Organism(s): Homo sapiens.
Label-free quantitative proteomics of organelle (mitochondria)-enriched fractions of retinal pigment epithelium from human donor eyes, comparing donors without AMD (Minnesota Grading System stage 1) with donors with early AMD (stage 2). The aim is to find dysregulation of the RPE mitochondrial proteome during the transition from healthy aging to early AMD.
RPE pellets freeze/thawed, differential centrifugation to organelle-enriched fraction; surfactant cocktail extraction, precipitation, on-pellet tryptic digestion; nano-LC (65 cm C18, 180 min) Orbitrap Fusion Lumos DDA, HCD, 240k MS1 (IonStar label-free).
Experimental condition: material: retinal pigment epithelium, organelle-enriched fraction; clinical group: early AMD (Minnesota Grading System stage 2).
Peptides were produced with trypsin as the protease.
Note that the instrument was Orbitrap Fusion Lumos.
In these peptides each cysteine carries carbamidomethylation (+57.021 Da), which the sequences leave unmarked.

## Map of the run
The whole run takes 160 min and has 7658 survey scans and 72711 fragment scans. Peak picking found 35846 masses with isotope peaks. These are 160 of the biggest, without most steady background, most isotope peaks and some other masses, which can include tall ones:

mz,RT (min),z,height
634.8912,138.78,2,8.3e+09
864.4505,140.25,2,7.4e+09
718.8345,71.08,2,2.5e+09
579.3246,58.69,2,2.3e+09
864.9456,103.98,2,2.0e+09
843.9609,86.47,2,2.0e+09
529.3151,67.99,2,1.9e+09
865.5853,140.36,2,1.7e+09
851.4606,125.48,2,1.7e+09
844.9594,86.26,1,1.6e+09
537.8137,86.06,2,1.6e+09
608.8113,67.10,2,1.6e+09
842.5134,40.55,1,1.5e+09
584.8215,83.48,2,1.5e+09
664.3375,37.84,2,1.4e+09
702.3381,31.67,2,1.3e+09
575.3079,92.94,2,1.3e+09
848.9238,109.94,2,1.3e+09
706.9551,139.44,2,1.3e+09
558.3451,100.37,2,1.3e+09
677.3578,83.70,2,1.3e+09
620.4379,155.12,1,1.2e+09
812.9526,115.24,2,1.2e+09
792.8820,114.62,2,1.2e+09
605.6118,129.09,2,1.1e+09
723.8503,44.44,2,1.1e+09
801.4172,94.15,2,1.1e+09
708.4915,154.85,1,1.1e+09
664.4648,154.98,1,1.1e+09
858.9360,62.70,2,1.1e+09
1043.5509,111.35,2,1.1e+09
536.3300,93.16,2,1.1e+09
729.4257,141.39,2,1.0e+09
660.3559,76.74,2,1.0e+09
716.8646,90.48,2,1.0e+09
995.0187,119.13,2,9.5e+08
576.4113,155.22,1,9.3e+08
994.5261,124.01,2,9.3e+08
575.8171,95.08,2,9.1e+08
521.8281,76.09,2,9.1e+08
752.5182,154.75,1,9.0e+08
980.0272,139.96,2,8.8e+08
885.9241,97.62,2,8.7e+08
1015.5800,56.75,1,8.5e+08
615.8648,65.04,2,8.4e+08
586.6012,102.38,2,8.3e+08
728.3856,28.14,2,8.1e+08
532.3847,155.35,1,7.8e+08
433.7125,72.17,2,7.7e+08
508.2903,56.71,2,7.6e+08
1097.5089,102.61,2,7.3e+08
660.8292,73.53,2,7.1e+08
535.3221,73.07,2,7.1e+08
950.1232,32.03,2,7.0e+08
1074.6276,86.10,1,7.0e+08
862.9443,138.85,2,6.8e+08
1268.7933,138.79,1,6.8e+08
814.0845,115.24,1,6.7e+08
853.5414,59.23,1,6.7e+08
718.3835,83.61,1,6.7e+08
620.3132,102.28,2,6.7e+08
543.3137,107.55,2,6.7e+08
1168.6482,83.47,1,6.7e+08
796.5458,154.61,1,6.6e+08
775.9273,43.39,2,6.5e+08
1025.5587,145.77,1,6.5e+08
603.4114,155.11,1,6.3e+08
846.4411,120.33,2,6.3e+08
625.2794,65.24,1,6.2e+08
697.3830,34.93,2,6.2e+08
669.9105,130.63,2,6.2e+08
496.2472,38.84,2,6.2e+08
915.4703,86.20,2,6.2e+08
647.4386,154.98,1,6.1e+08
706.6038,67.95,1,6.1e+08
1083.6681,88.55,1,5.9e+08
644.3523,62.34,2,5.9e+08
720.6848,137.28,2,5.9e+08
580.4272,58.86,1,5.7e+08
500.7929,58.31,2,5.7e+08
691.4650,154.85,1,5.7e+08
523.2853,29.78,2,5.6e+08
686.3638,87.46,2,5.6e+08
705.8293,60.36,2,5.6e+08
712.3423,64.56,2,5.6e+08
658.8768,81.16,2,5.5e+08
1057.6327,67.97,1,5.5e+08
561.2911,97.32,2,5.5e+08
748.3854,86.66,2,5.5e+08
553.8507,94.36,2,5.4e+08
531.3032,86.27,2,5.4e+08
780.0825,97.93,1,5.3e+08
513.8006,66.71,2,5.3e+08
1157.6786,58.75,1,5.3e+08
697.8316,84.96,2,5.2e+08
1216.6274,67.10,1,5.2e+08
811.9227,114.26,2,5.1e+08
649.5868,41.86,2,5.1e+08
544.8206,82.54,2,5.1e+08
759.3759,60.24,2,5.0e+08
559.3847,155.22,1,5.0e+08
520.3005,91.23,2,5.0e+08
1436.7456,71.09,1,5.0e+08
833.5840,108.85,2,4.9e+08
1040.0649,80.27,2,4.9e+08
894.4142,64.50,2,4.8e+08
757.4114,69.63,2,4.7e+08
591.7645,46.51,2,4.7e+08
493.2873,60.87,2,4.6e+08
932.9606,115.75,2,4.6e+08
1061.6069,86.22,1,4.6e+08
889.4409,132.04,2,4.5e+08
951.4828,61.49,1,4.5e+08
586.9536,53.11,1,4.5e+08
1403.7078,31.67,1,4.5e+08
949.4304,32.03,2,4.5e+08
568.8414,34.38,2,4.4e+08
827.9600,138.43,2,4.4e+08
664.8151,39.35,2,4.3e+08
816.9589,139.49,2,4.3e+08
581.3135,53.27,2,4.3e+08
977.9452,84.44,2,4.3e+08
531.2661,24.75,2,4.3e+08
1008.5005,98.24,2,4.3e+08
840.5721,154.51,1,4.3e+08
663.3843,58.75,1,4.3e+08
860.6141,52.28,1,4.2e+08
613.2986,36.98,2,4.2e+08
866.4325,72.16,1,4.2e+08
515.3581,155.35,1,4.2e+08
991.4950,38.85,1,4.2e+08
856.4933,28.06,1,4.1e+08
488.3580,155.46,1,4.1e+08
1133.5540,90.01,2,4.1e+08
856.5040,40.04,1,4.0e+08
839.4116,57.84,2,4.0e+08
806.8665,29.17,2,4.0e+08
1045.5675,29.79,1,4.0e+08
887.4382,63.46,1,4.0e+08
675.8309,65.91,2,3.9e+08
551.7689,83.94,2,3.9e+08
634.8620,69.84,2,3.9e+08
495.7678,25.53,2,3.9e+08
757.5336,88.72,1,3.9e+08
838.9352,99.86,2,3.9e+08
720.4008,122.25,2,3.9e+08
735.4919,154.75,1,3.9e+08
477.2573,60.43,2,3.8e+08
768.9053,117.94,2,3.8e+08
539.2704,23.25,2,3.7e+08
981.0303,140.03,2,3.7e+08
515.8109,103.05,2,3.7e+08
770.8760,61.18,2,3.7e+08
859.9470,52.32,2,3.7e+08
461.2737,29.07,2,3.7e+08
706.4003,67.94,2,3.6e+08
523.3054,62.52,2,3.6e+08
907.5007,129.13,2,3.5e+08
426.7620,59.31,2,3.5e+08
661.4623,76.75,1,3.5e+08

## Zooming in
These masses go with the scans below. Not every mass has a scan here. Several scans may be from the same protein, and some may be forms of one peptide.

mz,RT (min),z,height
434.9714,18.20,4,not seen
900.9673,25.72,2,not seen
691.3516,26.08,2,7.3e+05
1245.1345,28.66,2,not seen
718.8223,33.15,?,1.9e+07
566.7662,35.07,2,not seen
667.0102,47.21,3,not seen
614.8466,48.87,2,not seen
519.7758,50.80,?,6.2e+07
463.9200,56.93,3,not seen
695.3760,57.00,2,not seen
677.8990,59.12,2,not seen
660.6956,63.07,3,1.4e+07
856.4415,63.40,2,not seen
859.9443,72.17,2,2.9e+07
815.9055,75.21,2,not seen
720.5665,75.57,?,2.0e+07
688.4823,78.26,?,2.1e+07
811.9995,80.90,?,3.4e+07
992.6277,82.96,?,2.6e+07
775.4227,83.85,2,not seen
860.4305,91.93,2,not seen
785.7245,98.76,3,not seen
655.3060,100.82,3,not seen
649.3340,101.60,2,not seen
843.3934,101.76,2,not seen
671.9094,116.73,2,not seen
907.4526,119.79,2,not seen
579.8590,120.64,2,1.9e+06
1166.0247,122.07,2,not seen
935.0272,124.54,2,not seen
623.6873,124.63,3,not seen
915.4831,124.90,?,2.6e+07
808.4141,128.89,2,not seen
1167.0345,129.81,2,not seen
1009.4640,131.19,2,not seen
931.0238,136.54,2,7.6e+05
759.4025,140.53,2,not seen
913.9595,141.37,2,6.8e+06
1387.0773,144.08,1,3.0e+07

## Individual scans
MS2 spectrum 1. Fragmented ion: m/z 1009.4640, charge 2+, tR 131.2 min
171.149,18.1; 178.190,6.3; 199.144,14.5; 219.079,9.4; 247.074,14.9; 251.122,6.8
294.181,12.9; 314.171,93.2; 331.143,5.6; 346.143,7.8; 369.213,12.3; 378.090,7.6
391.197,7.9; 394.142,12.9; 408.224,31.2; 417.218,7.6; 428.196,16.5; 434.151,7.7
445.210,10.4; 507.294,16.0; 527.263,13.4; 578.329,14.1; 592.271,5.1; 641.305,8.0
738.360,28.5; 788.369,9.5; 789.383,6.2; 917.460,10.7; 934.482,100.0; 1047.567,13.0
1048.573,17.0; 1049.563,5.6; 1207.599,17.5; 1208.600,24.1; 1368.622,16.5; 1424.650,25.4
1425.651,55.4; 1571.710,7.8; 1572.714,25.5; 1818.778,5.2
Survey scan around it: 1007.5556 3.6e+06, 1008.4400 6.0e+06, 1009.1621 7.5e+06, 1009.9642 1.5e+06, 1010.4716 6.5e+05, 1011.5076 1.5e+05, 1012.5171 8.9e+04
Possible sequences: no confident match
Several fragments fit a peptide of similar m/z: VVDMFGCCLPVCAVNFK, charge 2, m/z 1008.46; its peaks: b2 199.144, y2 294.181, b3 314.171, y3 408.224, b4 445.210, y4 507.294, y5 578.329, y6 738.360, y8 934.482, y9 1047.567, y10 1207.599, y12 1424.650, y13 1571.710

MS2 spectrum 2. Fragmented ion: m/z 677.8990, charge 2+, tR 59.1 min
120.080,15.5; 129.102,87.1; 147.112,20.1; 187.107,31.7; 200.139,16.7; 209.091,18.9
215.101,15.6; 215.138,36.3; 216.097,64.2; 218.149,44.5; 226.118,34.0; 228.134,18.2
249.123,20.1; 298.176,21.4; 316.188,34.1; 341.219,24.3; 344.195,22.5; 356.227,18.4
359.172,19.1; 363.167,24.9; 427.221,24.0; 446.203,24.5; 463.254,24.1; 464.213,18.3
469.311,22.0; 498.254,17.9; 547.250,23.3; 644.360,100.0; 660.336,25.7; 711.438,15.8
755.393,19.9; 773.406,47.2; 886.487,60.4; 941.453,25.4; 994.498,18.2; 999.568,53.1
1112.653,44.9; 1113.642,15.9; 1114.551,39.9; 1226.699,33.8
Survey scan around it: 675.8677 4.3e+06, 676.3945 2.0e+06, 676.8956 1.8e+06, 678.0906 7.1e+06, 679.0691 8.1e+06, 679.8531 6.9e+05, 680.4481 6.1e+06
Possible sequences:
#1 KNLLLEPSLEAK - confident
Source protein: Vacuolar protein sorting-associated protein 37A (VPS37A, Q8NEZ2)
Assigned peaks: {"147.112": "y1", "218.149": "y2", "644.360": "y6", "773.406": "y7", "886.487": "y8", "999.568": "y9", "1112.653": "y10", "1226.699": "y11", "356.227": "b3", "469.311": "b4", "711.438": "b6", "129.102": "y1-18", "200.139": "y2-18", "755.393": "y7-18", "226.118": "b2-17", "228.134": "int. NL", "298.176": "int. PSL", "341.219": "int. NLL", "498.254": "int. PSLEA"}

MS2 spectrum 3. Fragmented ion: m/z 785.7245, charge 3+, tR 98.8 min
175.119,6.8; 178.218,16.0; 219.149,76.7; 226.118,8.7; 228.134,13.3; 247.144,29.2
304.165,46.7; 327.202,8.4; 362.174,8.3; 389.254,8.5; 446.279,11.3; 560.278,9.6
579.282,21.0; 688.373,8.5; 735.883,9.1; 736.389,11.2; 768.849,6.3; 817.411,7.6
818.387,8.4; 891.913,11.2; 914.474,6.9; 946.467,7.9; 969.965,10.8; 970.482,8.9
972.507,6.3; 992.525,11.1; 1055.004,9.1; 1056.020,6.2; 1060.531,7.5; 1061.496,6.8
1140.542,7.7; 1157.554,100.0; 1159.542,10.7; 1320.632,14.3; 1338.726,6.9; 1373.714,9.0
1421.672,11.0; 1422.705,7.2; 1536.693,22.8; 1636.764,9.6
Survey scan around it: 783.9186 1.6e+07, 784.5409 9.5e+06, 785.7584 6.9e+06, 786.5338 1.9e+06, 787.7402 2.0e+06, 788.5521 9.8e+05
Possible sequences:
#1 FVGLGVFVDTYPNEEKQQER - confident
Source protein: VIP36-like protein (LMAN2L, Q9H0V9)
Assigned peaks: {"175.119": "y1", "560.278": "y4", "688.373": "y5", "817.411": "y6", "946.467": "y7", "1157.554": "y9", "579.282": "y9^2+", "1320.632": "y10", "1421.672": "y11", "1536.693": "y12", "768.849": "y12^2+", "818.387": "y13^2+", "891.913": "y14^2+", "969.965": "y16^2+", "1055.004": "y18^2+", "247.144": "b2", "304.165": "b3", "1140.542": "y9-17", "219.149": "a2", "228.134": "int. GLG", "327.202": "int. VGLG", "362.174": "int. FVD"}

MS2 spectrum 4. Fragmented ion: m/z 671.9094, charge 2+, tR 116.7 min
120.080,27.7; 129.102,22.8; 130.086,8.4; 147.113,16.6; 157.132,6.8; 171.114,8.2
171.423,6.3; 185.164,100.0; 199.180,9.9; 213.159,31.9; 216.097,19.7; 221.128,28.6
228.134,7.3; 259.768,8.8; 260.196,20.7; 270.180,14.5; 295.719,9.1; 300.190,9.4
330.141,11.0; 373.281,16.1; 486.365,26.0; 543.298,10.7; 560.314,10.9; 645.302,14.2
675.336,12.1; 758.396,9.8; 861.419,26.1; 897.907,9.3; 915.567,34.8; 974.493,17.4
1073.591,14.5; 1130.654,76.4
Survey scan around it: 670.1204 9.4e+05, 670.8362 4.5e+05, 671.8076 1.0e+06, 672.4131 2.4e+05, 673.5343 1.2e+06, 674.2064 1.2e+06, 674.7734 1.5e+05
Possible sequences:
#1 LVSQNMALILLK - confident
Source protein: Phospholipid-transporting ATPase IB (ATP8A2, Q9NTI2)
Assigned peaks: {"147.113": "y1", "260.196": "y2", "373.281": "y3", "486.365": "y4", "915.567": "y8", "1130.654": "y10", "213.159": "b2", "300.190": "b3", "129.102": "y1-18", "130.086": "y1-17", "185.164": "a2", "216.097": "int. SQ", "330.141": "int. SQN"}

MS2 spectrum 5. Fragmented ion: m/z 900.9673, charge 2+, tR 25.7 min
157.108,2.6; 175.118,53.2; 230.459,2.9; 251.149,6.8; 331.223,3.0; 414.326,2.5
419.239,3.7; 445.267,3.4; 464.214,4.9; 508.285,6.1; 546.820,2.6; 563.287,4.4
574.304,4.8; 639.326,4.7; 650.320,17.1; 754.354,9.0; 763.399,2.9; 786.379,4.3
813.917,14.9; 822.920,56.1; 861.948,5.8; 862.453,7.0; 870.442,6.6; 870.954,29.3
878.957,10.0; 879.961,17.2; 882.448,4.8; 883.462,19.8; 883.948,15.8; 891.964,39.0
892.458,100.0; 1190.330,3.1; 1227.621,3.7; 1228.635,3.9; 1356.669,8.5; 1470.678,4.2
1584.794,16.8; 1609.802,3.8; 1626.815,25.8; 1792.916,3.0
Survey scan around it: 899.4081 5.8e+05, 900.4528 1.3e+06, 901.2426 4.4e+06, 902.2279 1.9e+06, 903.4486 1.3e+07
Possible sequences:
#1 RLSQIGVENTEENRR - probable
Source protein: Fructose-bisphosphate aldolase C (ALDOC, P09972)
Assigned peaks: {"175.118": "y1", "331.223": "y2", "445.267": "y3", "574.304": "y4", "822.920": "y14^2+", "1227.621": "b11", "1356.669": "b12", "1626.815": "b14", "813.917": "b14^2+", "157.108": "y1-18", "786.379": "y6-18", "650.320": "y11-17^2+", "1609.802": "b14-17", "891.964": "p-18^2+", "892.458": "p-17^2+"}

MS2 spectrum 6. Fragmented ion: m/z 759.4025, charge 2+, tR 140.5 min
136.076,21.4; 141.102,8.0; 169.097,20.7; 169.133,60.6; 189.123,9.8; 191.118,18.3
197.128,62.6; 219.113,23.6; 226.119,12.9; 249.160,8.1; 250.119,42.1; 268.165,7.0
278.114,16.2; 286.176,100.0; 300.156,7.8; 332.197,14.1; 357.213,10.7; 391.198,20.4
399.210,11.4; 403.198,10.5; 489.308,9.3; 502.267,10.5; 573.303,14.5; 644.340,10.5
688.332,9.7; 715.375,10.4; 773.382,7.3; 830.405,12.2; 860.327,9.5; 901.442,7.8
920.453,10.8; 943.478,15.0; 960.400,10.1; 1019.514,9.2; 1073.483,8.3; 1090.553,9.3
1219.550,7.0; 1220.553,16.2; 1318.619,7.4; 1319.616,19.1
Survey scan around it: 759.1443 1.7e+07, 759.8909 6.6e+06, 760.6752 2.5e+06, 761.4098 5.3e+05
Possible sequences:
#1 AFLADPSAFVAAAPVA - confident
Source protein: Large ribosomal subunit protein uL10 (RPLP0, P05388) (or a close relative)
Assigned peaks: {"189.123": "y2", "286.176": "y3", "357.213": "y4", "219.113": "b2", "332.197": "b3", "773.382": "b8", "920.453": "b9", "1019.514": "b10", "1090.553": "b11", "268.165": "y3-18", "191.118": "a2", "300.156": "int. LAD", "403.198": "int. PSAF", "502.267": "int. PSAFV", "573.303": "int. PSAFVA"}

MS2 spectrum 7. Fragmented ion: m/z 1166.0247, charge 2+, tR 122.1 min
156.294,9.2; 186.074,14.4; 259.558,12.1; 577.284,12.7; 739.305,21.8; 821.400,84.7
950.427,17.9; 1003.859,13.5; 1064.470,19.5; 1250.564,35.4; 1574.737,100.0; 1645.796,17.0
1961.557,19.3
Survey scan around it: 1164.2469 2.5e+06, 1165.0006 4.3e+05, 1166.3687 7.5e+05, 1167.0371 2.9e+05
Possible sequences:
#1 NGLGGGDDAPGGLWNEPFCLER - probable
Source protein: Non-lysosomal glucosylceramidase (GBA2, Q9HCG7)
Assigned peaks: {"577.284": "y4", "821.400": "y6", "950.427": "y7", "1064.470": "y8", "1250.564": "y9", "1574.737": "y13", "1645.796": "y14", "739.305": "b9-18"}

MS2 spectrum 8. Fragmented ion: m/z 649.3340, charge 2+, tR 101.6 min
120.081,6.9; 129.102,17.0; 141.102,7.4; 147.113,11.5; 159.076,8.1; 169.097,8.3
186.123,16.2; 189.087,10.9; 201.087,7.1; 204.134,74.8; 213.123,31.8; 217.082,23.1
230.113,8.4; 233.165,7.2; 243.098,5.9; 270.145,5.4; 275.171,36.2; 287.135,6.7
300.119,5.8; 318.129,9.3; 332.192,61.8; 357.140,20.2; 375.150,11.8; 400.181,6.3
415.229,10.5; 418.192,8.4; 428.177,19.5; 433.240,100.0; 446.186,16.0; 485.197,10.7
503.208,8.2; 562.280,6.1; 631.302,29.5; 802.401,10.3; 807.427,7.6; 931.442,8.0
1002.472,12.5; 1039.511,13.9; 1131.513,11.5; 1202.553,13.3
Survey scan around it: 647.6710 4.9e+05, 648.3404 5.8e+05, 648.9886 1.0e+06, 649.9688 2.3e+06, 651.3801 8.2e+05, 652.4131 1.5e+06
Possible sequences:
#1 AELGGISELASGPP - possible
Source protein: Isoform 5 of Solute carrier family 41 member 3 (SLC41A3, Q96GZ6-5) (or a close relative), if the peptide is right
Assigned peaks: {"213.123": "y2", "270.145": "y3", "201.087": "b2"}

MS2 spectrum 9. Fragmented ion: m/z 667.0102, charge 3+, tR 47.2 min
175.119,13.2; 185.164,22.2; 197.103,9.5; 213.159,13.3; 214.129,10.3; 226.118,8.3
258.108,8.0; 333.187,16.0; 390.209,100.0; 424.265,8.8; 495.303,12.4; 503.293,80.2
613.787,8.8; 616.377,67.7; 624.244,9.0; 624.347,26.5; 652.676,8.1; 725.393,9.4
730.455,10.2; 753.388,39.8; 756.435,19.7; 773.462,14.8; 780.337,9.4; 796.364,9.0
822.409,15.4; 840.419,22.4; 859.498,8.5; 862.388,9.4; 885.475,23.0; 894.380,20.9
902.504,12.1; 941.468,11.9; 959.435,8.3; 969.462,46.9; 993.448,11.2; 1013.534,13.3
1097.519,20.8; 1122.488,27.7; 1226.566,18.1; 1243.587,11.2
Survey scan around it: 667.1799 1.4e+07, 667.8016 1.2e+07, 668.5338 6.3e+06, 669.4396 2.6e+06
Possible sequences:
#1 GRPLAEESEQER(+0.98)LLGGTR - probable
Source protein: Solute carrier family 35 member F6 (SLC35F6, Q8N357)
Assigned peaks: {"175.119": "y1", "333.187": "y3", "390.209": "y4", "503.293": "y5", "616.377": "y6", "773.462": "y7", "902.504": "y8", "214.129": "b2", "424.265": "b4", "495.303": "b5", "624.347": "b6", "753.388": "b7", "840.419": "b8", "969.462": "b9", "1097.519": "b10", "1226.566": "b11", "613.787": "b11^2+", "756.435": "y7-17", "885.475": "y8-17", "1013.534": "y9-17", "197.103": "b2-17", "822.409": "b8-18", "725.393": "a7", "941.468": "a9", "258.108": "int. EQ"}

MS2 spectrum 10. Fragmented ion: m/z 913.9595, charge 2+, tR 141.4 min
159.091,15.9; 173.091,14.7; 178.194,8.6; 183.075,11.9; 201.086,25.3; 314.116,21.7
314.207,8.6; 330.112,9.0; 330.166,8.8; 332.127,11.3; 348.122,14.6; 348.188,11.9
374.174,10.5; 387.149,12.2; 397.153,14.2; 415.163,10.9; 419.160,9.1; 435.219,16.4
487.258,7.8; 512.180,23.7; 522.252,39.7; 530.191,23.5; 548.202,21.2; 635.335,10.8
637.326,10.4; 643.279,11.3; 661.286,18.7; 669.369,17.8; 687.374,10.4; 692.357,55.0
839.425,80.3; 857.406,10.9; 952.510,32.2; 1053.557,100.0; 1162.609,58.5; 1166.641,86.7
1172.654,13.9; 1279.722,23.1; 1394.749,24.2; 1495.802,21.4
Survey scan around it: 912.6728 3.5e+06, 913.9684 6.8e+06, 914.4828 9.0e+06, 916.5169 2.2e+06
Possible sequences:
#1 EAMTDIITLFGLSSNSK - confident
Source protein: Carnitine O-palmitoyltransferase 1, liver isoform (CPT1A, P50416)
Assigned peaks: {"348.188": "y3", "435.219": "y4", "522.252": "y5", "635.335": "y6", "692.357": "y7", "839.425": "y8", "952.510": "y9", "1053.557": "y10", "1166.641": "y11", "1279.722": "y12", "1394.749": "y13", "1495.802": "y14", "201.086": "b2", "332.127": "b3", "548.202": "b5", "661.286": "b6", "183.075": "b2-18", "314.116": "b3-18", "415.163": "b4-18", "530.191": "b5-18", "643.279": "b6-18", "857.406": "b8-18", "173.091": "a2", "330.112": "int. MTD-18", "330.166": "int. TDI", "348.122": "int. MTD", "419.160": "int. AMTD"}

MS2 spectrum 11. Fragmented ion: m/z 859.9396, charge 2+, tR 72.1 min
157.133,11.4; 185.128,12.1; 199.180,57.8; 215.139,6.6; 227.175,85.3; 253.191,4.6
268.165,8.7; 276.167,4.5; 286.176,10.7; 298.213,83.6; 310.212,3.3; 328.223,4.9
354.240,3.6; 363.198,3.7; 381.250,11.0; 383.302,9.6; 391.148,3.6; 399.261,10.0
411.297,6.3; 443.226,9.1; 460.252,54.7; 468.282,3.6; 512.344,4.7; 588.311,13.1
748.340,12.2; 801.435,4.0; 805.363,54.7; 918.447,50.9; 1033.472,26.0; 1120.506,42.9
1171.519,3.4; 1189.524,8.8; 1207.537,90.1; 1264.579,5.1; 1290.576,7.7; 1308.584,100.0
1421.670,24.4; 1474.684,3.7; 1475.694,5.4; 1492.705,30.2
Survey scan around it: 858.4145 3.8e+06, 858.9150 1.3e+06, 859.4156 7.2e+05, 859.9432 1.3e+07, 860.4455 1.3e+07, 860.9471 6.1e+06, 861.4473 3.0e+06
Possible sequences:
#1 LLALTSSDLGCQPSRT - confident
Source protein: Transmembrane protein 192 (TMEM192, Q8IY95)
Assigned peaks: {"276.167": "y2", "363.198": "y3", "460.252": "y4", "588.311": "y5", "748.340": "y6", "805.363": "y7", "918.447": "y8", "1033.472": "y9", "1120.506": "y10", "1207.537": "y11", "1308.584": "y12", "1421.670": "y13", "1492.705": "y14", "227.175": "b2", "298.213": "b3", "411.297": "b4", "512.344": "b5", "801.435": "b8", "443.226": "y4-17", "1189.524": "y11-18", "1290.576": "y12-18", "1474.684": "y14-18", "199.180": "a2", "383.302": "a4", "157.133": "int. LA-28", "185.128": "int. LA", "215.139": "int. LT", "268.165": "int. ALT-18", "286.176": "int. ALT", "391.148": "int. TSSD", "399.261": "int. LALT", "1475.694": "y14-18 M+1"}

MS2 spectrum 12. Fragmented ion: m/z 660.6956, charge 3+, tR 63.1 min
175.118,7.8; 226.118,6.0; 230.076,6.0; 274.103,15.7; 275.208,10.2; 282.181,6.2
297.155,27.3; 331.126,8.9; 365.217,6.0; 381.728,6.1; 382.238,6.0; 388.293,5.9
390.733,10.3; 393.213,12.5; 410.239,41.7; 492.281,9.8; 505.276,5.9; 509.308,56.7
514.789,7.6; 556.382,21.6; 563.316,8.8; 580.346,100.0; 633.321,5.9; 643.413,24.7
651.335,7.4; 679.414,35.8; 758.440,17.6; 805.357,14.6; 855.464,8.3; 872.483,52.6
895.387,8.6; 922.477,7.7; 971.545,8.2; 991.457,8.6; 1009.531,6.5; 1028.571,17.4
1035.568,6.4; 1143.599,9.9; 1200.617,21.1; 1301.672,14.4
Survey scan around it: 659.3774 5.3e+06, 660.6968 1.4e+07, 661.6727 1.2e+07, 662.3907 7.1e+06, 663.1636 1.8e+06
Possible sequences:
#1 APGALLAAAGLADAATEIVER - possible
Assigned peaks: {"175.118": "y1", "226.118": "b3", "297.155": "b4", "410.239": "b5"}

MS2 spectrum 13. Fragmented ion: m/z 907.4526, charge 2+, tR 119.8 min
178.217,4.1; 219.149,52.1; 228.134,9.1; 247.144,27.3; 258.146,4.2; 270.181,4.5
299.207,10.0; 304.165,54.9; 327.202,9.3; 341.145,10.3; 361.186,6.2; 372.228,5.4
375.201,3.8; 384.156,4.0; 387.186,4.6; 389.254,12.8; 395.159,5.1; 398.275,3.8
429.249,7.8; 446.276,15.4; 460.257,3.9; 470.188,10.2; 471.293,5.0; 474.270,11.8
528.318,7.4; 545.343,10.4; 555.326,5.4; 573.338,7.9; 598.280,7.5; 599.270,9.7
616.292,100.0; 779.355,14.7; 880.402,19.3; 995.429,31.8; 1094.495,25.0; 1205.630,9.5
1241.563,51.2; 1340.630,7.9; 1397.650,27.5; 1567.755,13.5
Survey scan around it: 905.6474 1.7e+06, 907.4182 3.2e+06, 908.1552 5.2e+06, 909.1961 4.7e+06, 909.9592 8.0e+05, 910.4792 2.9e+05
Relative to scan 3, the neutral mass is about 541.26 Da lighter. The peaks in common include that scan's b2 and b3. Shifted by that mass: that scan's y9 to 616.292 (y5 here), y10 to 779.355 (y6 here), y11 to 880.402 (y7 here), y12 to 995.429 (y8 here).
Possible sequences:
#1 FVGLGVFVDTYPNEEK - confident
Source protein: VIP36-like protein (LMAN2L, Q9H0V9)
Assigned peaks: {"616.292": "y5", "779.355": "y6", "880.402": "y7", "995.429": "y8", "1094.495": "y9", "1241.563": "y10", "1340.630": "y11", "1397.650": "y12", "1567.755": "y14", "247.144": "b2", "304.165": "b3", "474.270": "b5", "573.338": "b6", "258.146": "y2-18", "387.186": "y3-18", "598.280": "y5-18", "599.270": "y5-17", "555.326": "b6-18", "219.149": "a2", "446.276": "a5", "545.343": "a6", "228.134": "int. GLG", "270.181": "int. VGL", "327.202": "int. VGLG", "341.145": "int. PNE", "470.188": "int. PNEE"}

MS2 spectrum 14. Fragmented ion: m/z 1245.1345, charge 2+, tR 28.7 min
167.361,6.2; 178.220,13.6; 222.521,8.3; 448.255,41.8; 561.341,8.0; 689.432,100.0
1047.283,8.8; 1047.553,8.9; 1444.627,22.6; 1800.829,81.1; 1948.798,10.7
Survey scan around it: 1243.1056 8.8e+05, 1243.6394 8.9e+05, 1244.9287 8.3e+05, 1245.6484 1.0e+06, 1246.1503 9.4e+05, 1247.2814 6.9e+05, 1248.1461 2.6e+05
Possible sequences:
#1 DLESPCQERAVVLDSTSVKISR - possible
Source protein: Golgin subfamily A member 8N (GOLGA8N, F8WBI6) (or a close relative), if the peptide is right
Assigned peaks: {"689.432": "y6", "1800.829": "b16"}

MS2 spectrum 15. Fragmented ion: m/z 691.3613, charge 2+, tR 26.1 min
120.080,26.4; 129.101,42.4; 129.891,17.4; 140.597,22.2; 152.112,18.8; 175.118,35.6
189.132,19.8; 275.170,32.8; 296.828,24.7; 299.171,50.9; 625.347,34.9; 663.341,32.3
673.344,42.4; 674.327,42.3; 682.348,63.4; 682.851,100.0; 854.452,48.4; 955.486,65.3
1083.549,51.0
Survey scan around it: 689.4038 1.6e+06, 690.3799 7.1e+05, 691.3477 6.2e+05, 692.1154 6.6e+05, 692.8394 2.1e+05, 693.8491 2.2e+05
Possible sequences:
#1 QGLQTTQAHLER - probable
Source protein: GTPase-activating protein and VPS9 domain-containing protein 1 (GAPVD1, Q14C86)
Assigned peaks: {"175.118": "y1", "625.347": "y5", "854.452": "y7", "955.486": "y8", "1083.549": "y9", "299.171": "b3", "682.348": "p-18^2+", "682.851": "p-17^2+"}

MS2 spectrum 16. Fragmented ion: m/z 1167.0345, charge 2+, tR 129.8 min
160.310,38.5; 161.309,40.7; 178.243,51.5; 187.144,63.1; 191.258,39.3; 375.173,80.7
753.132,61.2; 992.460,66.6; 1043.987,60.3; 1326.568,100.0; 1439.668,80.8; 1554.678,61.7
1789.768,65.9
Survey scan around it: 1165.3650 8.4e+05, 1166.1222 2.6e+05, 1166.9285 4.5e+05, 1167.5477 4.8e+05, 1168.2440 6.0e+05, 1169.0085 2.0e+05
Possible sequences:
#1 TLCVAYADLSENEYEEWLK - possible
Source protein: Phospholipid-transporting ATPase IB (ATP8A2, Q9NTI2), if the peptide is right
Assigned peaks: {"1326.568": "y10", "1439.668": "y11", "1554.678": "y12", "375.173": "b3", "187.144": "a2"}

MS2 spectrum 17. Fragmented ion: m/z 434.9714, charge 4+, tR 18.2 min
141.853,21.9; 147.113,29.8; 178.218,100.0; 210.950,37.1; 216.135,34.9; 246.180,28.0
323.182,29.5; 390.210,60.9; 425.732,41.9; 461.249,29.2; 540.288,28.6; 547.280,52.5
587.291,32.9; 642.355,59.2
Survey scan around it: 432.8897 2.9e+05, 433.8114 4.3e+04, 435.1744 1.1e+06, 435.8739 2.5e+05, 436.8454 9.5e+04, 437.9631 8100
Possible sequences:
#1 SKAEGGQSAAAHSAHTVK - probable
Source protein: Deubiquitinating protein VCPIP1 (VCPIP1, Q96JH7)
Assigned peaks: {"147.113": "y1", "246.180": "y2", "642.355": "y6", "390.210": "y7^2+", "425.732": "y8^2+", "461.249": "y9^2+", "540.288": "y11^2+", "216.135": "b2"}

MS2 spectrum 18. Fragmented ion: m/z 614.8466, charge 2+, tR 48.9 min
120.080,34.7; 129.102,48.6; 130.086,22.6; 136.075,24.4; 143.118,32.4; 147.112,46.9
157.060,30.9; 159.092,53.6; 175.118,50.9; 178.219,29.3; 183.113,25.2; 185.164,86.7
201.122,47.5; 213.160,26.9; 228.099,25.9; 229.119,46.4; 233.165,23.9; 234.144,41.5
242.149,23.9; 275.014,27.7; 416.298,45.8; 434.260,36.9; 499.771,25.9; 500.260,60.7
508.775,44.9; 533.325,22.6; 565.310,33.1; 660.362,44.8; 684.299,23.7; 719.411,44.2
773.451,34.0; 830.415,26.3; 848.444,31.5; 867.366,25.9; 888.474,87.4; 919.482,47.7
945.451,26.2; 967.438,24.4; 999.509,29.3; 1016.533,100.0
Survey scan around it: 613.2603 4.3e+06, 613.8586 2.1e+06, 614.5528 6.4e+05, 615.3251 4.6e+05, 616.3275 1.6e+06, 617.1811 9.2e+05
Possible sequences:
#1 VLQDLEDKIR - confident
Source protein: Pleckstrin homology domain-containing family A member 7 (PLEKHA7, Q6IQ23)
Assigned peaks: {"175.118": "y1", "416.298": "y3", "660.362": "y5", "773.451": "y6", "888.474": "y7", "1016.533": "y8", "508.775": "y8^2+", "565.310": "y9^2+", "213.160": "b2", "999.509": "y8-17", "499.771": "y8-18^2+", "500.260": "y8-17^2+", "185.164": "a2", "201.122": "int. DL-28", "229.119": "int. DL", "242.149": "int. LQ"}

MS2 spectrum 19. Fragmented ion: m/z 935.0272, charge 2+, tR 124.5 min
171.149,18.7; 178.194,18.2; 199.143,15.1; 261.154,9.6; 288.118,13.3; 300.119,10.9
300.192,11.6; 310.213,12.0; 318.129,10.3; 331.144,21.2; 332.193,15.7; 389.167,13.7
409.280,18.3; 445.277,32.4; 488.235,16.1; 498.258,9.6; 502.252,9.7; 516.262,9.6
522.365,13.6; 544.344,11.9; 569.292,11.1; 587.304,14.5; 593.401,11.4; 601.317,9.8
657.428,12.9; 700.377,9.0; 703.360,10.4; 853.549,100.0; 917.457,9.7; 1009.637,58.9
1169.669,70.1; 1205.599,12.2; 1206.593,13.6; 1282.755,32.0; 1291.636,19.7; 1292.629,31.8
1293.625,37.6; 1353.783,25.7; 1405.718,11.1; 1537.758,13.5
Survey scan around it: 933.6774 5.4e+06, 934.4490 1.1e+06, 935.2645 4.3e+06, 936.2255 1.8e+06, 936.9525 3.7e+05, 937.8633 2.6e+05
Possible sequences:
#1 VVTSEALCGVPVLVLANK - confident
Source protein: ADP-ribosylation factor-related protein 1 (ARFRP1, Q13795)
Assigned peaks: {"261.154": "y2", "332.193": "y3", "445.277": "y4", "544.344": "y5", "657.428": "y6", "853.549": "y8", "1009.637": "y10", "1169.669": "y11", "1282.755": "y12", "1353.783": "y13", "199.143": "b2", "300.192": "b3", "516.262": "b5", "587.304": "b6", "700.377": "b7", "498.258": "b5-18", "569.292": "b6-18", "171.149": "a2", "288.118": "int. SEA", "300.119": "int. TSE-18", "310.213": "int. PVL", "318.129": "int. TSE", "331.144": "int. LCG", "389.167": "int. TSEA", "409.280": "int. VPVL", "522.365": "int. PVLVL", "593.401": "int. PVLVLA"}

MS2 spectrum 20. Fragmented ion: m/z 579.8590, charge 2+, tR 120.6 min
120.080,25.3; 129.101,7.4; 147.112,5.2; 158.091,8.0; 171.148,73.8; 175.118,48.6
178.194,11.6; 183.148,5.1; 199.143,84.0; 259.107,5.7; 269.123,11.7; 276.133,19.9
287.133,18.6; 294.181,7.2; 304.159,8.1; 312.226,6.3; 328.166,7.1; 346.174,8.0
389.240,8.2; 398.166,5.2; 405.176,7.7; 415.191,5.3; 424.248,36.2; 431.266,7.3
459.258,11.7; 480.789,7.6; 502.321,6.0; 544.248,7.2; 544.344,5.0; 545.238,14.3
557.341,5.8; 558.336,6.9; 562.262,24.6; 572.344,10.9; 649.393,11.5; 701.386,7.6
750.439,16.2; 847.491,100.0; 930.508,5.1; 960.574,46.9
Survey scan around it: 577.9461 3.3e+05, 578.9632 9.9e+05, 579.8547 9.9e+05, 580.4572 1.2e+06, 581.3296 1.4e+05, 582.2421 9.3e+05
Possible sequences:
#1 VVLPTFILEK - confident
Source protein: Oxysterol-binding protein-related protein 11 (OSBPL11, Q9BXB4) (or a close relative)
Assigned peaks: {"147.112": "y1", "389.240": "y3", "502.321": "y4", "649.393": "y5", "750.439": "y6", "847.491": "y7", "424.248": "y7^2+", "960.574": "y8", "480.789": "y8^2+", "199.143": "b2", "312.226": "b3", "129.101": "y1-18", "171.148": "a2", "328.166": "int. PTF-18", "346.174": "int. PTF", "459.258": "int. LPTF", "572.344": "int. PTFIL", "701.386": "int. PTFILE", "120.080": "immonium F"}

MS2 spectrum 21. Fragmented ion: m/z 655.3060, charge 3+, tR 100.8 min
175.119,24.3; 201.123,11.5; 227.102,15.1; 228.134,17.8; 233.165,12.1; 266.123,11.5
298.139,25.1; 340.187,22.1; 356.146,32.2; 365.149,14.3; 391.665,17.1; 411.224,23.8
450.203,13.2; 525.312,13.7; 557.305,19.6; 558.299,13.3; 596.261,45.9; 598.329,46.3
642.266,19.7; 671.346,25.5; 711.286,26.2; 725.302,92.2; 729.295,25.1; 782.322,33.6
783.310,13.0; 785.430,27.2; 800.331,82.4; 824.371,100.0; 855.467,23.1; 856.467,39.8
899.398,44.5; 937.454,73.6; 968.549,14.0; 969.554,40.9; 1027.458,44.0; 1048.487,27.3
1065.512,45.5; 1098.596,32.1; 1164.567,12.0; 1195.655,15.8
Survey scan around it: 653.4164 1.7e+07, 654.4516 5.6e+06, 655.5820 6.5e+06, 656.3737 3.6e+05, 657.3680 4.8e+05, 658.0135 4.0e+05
Possible sequences:
#1 HQDFNSAVQLVENFCR - confident
Source protein: Prothrombin (F2, P00734)
Assigned peaks: {"175.119": "y1", "596.261": "y4", "725.302": "y5", "824.371": "y6", "937.454": "y7", "1065.512": "y8", "266.123": "b2", "642.266": "b5", "729.295": "b6", "365.149": "b6^2+", "800.331": "b7", "899.398": "b8", "450.203": "b8^2+", "1027.458": "b9", "1048.487": "y8-17", "711.286": "b6-18", "356.146": "b6-18^2+", "782.322": "b7-18", "783.310": "b7-17", "391.665": "b7-18^2+", "228.134": "int. VQ"}
Apparently also in the isolation window: IPELAINPLGDR, charge 2, m/z 654.37; its peaks: b3 340.187, y5 557.305, y6 671.346, y8 855.467, y9 968.549

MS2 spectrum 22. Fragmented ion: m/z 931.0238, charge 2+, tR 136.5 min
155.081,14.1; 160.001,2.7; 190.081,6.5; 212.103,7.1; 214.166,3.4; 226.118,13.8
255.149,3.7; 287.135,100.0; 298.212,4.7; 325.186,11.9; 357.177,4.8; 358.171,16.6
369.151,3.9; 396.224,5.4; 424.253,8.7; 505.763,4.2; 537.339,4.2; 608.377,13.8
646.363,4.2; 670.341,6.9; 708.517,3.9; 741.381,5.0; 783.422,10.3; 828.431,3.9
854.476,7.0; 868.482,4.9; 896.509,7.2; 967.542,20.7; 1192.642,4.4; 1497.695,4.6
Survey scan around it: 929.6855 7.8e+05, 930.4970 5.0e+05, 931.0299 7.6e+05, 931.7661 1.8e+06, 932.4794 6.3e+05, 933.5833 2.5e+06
Possible sequences:
#1 LLAEQEVLAPQVVLAPGGG - probable
Source protein: Lysosomal alpha-mannosidase (MAN2B1, O00754)
Assigned peaks: {"190.081": "y3", "287.135": "y4", "358.171": "y5", "298.212": "b3", "783.422": "b7", "896.509": "b8", "967.542": "b9", "1192.642": "b11", "155.081": "int. PG", "212.103": "int. PGG", "226.118": "int. PQ", "325.186": "int. PQV", "357.177": "int. QEV", "396.224": "int. APQV", "424.253": "int. PQVV", "537.339": "int. PQVVL", "608.377": "int. PQVVLA"}

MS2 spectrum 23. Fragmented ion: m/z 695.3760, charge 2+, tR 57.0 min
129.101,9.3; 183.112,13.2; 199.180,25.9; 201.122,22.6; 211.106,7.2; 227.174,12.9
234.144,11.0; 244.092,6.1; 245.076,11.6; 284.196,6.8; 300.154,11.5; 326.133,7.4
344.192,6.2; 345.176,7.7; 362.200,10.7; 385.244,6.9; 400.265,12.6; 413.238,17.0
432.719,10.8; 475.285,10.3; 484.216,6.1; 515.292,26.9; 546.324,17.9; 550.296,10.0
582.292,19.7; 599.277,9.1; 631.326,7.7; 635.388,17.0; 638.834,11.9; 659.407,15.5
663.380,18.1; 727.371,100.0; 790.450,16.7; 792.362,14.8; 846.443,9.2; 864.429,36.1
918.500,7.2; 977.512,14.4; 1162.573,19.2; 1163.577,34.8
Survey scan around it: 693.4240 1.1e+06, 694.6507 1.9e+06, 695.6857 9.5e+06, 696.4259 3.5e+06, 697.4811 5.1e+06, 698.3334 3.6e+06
Possible sequences:
#1 IIHLEGSYRSSK - probable
Source protein: Cingulin-like protein 1 (CGNL1, Q0VF96)
Assigned peaks: {"234.144": "y2", "727.371": "y6", "1163.577": "y10", "582.292": "y10^2+", "638.834": "y11^2+", "227.174": "b2", "663.380": "b6", "129.101": "y1-18", "199.180": "a2", "635.388": "a6", "300.154": "int. LEG"}
Apparently also in the isolation window: EVDEQMLAIQSK, charge 2, m/z 695.85; its peaks: y3 362.200, y4 475.285, y5 546.324, y6 659.407, y7 790.450, y8 918.500, y10 1162.573

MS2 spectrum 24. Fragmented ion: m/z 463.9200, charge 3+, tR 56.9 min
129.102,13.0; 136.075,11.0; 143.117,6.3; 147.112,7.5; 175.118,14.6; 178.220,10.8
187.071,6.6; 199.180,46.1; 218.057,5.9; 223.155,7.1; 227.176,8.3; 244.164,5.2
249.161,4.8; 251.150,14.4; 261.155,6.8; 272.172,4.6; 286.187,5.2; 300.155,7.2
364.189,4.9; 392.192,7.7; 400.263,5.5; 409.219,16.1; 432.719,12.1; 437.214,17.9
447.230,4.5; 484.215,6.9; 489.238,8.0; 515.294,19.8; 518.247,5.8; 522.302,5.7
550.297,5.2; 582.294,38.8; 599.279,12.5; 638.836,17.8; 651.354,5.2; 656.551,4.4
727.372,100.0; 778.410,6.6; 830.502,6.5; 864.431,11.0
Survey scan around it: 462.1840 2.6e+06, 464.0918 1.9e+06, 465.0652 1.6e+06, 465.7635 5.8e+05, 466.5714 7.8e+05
Same neutral mass as scan 23, in a different charge state and at about the same time. Shared peaks include that scan's b2, y6, y10^2+ and y11^2+.
Possible sequences:
#1 IIHLEGSYRSSK - probable
Source protein: Cingulin-like protein 1 (CGNL1, Q0VF96)
Assigned peaks: {"147.112": "y1", "727.372": "y6", "364.189": "y6^2+", "582.294": "y10^2+", "638.836": "y11^2+", "227.176": "b2", "129.102": "y1-18", "199.180": "a2", "187.071": "int. EG", "223.155": "int. IH-28", "251.150": "int. IH", "300.155": "int. LEG", "437.214": "int. HLEG", "136.075": "immonium Y"}

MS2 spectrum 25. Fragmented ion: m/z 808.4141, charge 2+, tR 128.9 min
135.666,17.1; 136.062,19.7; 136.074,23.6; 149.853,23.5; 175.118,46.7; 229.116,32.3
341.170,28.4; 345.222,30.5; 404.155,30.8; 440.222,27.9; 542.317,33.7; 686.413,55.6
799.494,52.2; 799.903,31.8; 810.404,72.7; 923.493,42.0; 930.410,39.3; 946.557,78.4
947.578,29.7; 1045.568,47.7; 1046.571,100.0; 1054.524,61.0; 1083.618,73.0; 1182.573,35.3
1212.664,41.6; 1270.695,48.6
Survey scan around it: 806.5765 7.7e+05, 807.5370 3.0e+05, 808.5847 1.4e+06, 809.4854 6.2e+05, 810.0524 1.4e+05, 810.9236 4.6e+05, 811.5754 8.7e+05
Possible sequences:
#1 CSGVEHFILEVIGR - confident
Source protein: Protein O-glucosyltransferase 1 (POGLUT1, Q8NBL1)
Assigned peaks: {"175.118": "y1", "345.222": "y3", "686.413": "y6", "799.494": "y7", "946.557": "y8", "1083.618": "y9", "542.317": "y9^2+", "1212.664": "y10", "404.155": "b4", "930.410": "b8", "799.903": "p-17^2+", "229.116": "int. VE"}

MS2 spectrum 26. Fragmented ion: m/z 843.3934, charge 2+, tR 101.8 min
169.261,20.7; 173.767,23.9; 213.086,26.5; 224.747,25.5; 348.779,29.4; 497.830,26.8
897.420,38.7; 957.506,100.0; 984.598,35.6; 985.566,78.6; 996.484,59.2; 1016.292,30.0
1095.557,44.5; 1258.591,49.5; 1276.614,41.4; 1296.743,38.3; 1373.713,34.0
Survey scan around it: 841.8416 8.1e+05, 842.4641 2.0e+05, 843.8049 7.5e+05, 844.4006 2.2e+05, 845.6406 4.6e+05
Possible sequences:
#1 NPSEYVVCFLGGSEK - probable
Source protein: Protein Njmu-R1 (C17orf75, Q9HAS0)
Assigned peaks: {"897.420": "y8", "996.484": "y9", "1095.557": "y10", "1258.591": "y11"}

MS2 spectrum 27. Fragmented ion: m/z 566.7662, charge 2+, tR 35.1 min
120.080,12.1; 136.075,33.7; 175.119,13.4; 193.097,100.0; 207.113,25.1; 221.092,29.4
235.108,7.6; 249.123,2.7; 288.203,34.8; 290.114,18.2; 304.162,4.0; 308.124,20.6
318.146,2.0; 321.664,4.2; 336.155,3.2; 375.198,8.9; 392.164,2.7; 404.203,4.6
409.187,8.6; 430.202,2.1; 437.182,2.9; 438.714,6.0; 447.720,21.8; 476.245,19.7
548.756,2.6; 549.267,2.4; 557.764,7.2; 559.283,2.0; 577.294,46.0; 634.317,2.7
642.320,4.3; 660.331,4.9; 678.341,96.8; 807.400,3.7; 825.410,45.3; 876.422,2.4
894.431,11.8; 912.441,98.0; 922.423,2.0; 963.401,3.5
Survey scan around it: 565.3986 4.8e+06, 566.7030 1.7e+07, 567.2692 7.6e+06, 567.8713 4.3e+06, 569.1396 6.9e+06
Possible sequences:
#1 GYSFTTTAER - confident
Source protein: Actin, cytoplasmic 2 (ACTG1, P63261) (or a close relative)
Assigned peaks: {"175.119": "y1", "304.162": "y2", "375.198": "y3", "476.245": "y4", "577.294": "y5", "678.341": "y6", "825.410": "y7", "912.441": "y8", "221.092": "b2", "308.124": "b3", "559.283": "y5-18", "660.331": "y6-18", "807.400": "y7-18", "404.203": "y7-18^2+", "894.431": "y8-18", "447.720": "y8-18^2+", "290.114": "b3-18", "437.182": "b4-18", "193.097": "a2", "557.764": "p-18^2+", "207.113": "int. SF-28", "235.108": "int. SF", "249.123": "int. FT", "318.146": "int. SFT-18", "336.155": "int. SFT", "120.080": "immonium F", "136.075": "immonium Y"}

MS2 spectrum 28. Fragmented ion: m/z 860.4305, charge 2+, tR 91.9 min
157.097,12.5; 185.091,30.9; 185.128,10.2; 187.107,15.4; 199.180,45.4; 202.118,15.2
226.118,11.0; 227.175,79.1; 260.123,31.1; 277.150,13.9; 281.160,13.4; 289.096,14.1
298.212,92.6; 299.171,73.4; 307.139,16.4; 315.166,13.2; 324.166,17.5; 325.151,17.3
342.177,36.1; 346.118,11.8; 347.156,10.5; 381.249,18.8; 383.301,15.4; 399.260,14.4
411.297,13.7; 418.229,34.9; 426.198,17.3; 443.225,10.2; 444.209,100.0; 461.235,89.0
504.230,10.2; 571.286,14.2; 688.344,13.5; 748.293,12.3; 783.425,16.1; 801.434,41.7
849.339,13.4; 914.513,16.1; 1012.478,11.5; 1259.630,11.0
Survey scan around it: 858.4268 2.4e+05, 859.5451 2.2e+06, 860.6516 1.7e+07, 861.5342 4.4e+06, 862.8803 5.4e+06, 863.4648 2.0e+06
Possible sequences:
#1 LLALTSSDLGCQPSR(+0.98)T - possible
Source protein: Transmembrane protein 192 (TMEM192, Q8IY95), if the peptide is right
Assigned peaks: {"277.150": "y2", "461.235": "y4", "227.175": "b2", "298.212": "b3", "411.297": "b4", "801.434": "b8", "914.513": "b9", "1259.630": "b12", "260.123": "y2-17", "347.156": "y3-17", "443.225": "y4-18", "444.209": "y4-17", "571.286": "y5-18", "783.425": "b8-18", "199.180": "a2", "383.301": "a4", "157.097": "int. PS-28", "185.091": "int. PS", "185.128": "int. LA", "226.118": "int. QP", "289.096": "int. CQ", "324.166": "int. PSR(+0.98)-18", "342.177": "int. PSR(+0.98)", "346.118": "int. GCQ", "399.260": "int. LALT"}

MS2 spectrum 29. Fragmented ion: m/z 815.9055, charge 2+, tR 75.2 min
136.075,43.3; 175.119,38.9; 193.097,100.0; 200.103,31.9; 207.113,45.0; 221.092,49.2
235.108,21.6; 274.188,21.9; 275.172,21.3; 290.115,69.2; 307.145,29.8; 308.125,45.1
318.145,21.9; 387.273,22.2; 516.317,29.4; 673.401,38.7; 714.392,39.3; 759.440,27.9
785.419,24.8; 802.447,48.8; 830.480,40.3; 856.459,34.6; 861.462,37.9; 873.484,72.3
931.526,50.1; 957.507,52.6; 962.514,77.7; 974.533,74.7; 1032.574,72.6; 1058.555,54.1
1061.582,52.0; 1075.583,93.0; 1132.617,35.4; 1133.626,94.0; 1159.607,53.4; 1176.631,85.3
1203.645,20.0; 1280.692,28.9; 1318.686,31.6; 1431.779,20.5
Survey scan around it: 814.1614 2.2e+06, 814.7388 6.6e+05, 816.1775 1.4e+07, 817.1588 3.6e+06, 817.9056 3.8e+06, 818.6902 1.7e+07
Relative to scan 27, this peptide measures about 498.28 Da heavier. The peaks in common include scan 27's b2, b3 and y1. Shifted by that mass: that scan's y2 to 802.447 (y6 here), y3 to 873.484 (y7 here), y4 to 974.533 (y8 here), y5 to 1075.583 (y9 here), y6 to 1176.631 (y10 here).
Possible sequences:
#1 GYSFTTTAER(+0.98)EIVR - probable
Source protein: Actin, cytoplasmic 2 (ACTG1, P63261) (or a close relative)
Assigned peaks: {"175.119": "y1", "274.188": "y2", "387.273": "y3", "516.317": "y4", "673.401": "y5", "802.447": "y6", "873.484": "y7", "974.533": "y8", "1075.583": "y9", "1176.631": "y10", "221.092": "b2", "308.125": "b3", "785.419": "y6-17", "856.459": "y7-17", "957.507": "y8-17", "1058.555": "y9-17", "1159.607": "y10-17", "290.115": "b3-18", "193.097": "a2", "207.113": "int. SF-28", "235.108": "int. SF", "136.075": "immonium Y"}

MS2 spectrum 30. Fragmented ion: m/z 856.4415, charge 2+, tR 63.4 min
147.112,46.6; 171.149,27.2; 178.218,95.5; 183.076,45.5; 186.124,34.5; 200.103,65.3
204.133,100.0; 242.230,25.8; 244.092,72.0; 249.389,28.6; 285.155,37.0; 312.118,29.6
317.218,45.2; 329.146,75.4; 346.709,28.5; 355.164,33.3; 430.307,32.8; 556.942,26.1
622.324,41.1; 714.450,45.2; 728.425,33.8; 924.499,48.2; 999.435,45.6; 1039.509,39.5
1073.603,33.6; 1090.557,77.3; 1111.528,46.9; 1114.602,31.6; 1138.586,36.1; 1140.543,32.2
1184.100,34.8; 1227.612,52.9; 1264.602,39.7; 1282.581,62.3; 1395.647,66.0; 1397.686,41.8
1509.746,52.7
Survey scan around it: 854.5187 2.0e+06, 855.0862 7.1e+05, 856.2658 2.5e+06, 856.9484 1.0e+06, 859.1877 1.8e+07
Possible sequences:
#1 AAITQHCTDLGNLLGK - confident
Source protein: Phospholipid-transporting ATPase IB (ATP8A2, Q9NTI2)
Assigned peaks: {"147.112": "y1", "204.133": "y2", "317.218": "y3", "430.307": "y4", "714.450": "y7", "1090.557": "y10", "1227.612": "y11", "622.324": "b6", "1111.528": "b10", "1282.581": "b12", "1395.647": "b13", "186.124": "y2-18", "285.155": "int. LGN"}

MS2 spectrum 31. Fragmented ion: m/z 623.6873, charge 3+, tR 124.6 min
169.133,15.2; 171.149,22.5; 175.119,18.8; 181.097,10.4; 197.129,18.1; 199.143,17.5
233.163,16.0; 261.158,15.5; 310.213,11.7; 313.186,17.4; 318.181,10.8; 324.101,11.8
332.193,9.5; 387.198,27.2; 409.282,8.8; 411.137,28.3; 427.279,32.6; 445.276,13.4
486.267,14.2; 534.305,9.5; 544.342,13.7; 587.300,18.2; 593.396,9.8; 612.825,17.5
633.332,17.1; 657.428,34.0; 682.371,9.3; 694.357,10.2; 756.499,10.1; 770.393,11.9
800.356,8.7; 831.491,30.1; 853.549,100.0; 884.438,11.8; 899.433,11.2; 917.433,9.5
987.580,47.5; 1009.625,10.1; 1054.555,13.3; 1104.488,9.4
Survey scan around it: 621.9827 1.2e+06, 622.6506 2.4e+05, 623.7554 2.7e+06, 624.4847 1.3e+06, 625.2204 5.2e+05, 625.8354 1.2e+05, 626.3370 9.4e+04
The same neutral mass as scan 19, in a different charge state and at about the same time. Shared peaks include that scan's b6, y2, y3, y4, y5, y6, y8 and y10.
Possible sequences:
#1 VVTSEALCGVPVLVLANK - confident
Source protein: ADP-ribosylation factor-related protein 1 (ARFRP1, Q13795)
Assigned peaks: {"261.158": "y2", "332.193": "y3", "445.276": "y4", "544.342": "y5", "657.428": "y6", "756.499": "y7", "853.549": "y8", "427.279": "y8^2+", "1009.625": "y10", "199.143": "b2", "587.300": "b6", "917.433": "b9", "682.371": "b7-18", "899.433": "b9-18", "171.149": "a2", "169.133": "int. VP-28", "197.129": "int. VP", "310.213": "int. PVL", "409.282": "int. VPVL", "593.396": "int. PVLVLA"}

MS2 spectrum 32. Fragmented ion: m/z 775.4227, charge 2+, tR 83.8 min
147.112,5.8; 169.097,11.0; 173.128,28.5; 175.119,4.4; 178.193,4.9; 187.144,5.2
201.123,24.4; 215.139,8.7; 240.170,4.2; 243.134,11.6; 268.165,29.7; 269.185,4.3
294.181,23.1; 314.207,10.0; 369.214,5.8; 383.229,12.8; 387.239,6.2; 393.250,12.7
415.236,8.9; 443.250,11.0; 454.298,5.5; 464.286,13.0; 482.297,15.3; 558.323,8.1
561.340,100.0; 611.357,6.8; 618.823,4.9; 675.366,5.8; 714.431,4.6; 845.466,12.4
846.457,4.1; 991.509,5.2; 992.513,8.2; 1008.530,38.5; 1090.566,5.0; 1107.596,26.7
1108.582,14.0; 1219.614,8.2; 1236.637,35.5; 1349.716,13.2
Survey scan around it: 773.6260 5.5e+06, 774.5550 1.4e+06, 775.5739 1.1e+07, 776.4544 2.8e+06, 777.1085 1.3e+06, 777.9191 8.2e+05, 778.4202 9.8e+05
Possible sequences:
#1 SLIEVYMRPLSNK - confident
Source protein: Alpha-N-acetylgalactosaminidase (NAGA, P17050)
Assigned peaks: {"147.112": "y1", "558.323": "y5", "714.431": "y6", "845.466": "y7", "1008.530": "y8", "1107.596": "y9", "1236.637": "y10", "618.823": "y10^2+", "1349.716": "y11", "675.366": "y11^2+", "201.123": "b2", "314.207": "b3", "443.250": "b4", "992.513": "b8", "991.509": "y8-17", "1090.566": "y9-17", "1219.614": "y10-17", "173.128": "a2", "215.139": "int. IE-28", "243.134": "int. IE"}

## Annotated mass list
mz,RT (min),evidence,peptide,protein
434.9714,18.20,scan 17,SKAEGGQSAAAHSAHTVK,VCPIP1
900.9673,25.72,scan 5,RLSQIGVENTEENRR,ALDOC
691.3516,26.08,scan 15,QGLQTTQAHLER,GAPVD1
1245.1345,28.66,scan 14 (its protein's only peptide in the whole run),DLESPCQERAVVLDSTSVKISR (uncertain),"GOLGA8N (or a close relative), if the peptide is right (rests on one peptide)"
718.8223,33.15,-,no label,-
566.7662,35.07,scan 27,GYSFTTTAER,ACTG1 (or a close relative)
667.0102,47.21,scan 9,GRPLAEESEQER(+0.98)LLGGTR,SLC35F6
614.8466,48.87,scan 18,VLQDLEDKIR,PLEKHA7
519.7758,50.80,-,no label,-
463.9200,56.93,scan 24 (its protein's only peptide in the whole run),IIHLEGSYRSSK,CGNL1 (rests on one peptide)
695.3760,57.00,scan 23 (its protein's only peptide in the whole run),IIHLEGSYRSSK,CGNL1 (rests on one peptide)
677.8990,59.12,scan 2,KNLLLEPSLEAK,VPS37A
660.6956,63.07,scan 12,APGALLAAAGLADAATEIVER (only a guess),-
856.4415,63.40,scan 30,AAITQHCTDLGNLLGK,ATP8A2
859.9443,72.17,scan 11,LLALTSSDLGCQPSRT,TMEM192
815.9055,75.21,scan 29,GYSFTTTAER(+0.98)EIVR,ACTG1 (or a close relative)
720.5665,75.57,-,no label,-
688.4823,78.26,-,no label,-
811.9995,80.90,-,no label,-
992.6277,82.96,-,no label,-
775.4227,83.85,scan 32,SLIEVYMRPLSNK,NAGA
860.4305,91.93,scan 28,LLALTSSDLGCQPSR(+0.98)T (only a guess),"TMEM192, if the peptide is right"
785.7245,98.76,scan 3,FVGLGVFVDTYPNEEKQQER,LMAN2L
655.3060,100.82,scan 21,HQDFNSAVQLVENFCR,F2
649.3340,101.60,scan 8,AELGGISELASGPP (uncertain),"SLC41A3 (or a close relative), if the peptide is right"
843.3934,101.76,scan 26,NPSEYVVCFLGGSEK,C17orf75
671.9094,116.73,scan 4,LVSQNMALILLK,ATP8A2
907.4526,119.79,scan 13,FVGLGVFVDTYPNEEK,LMAN2L
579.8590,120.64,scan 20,VVLPTFILEK,OSBPL11 (or a close relative)
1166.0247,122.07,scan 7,NGLGGGDDAPGGLWNEPFCLER,GBA2
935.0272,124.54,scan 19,VVTSEALCGVPVLVLANK,ARFRP1
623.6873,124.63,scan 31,VVTSEALCGVPVLVLANK,ARFRP1
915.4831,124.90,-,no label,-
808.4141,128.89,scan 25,CSGVEHFILEVIGR,POGLUT1
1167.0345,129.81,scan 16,TLCVAYADLSENEYEEWLK (uncertain),"ATP8A2, if the peptide is right"
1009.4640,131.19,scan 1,no label,-
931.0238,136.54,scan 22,LLAEQEVLAPQVVLAPGGG,MAN2B1
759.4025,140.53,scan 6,AFLADPSAFVAAAPVA,RPLP0 (or a close relative)
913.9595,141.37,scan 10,EAMTDIITLFGLSSNSK,CPT1A
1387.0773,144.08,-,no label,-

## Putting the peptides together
- Scans 3 and 13: 2 peptides of VIP36-like protein (LMAN2L, Q9H0V9). These scans cover residues 151-170 of its 348 residues.
- Scans 4 and 30: 2 peptides of Phospholipid-transporting ATPase IB (ATP8A2, Q9NTI2). These scans cover residues 721-732 and 741-756 of its 1188 residues. Scan 16 may belong here too.
- Scans 27 and 29: 2 peptides of Actin, cytoplasmic 2 (ACTG1, P63261). These scans cover residues 197-210 of its 375 residues. Each could also come from a close relative.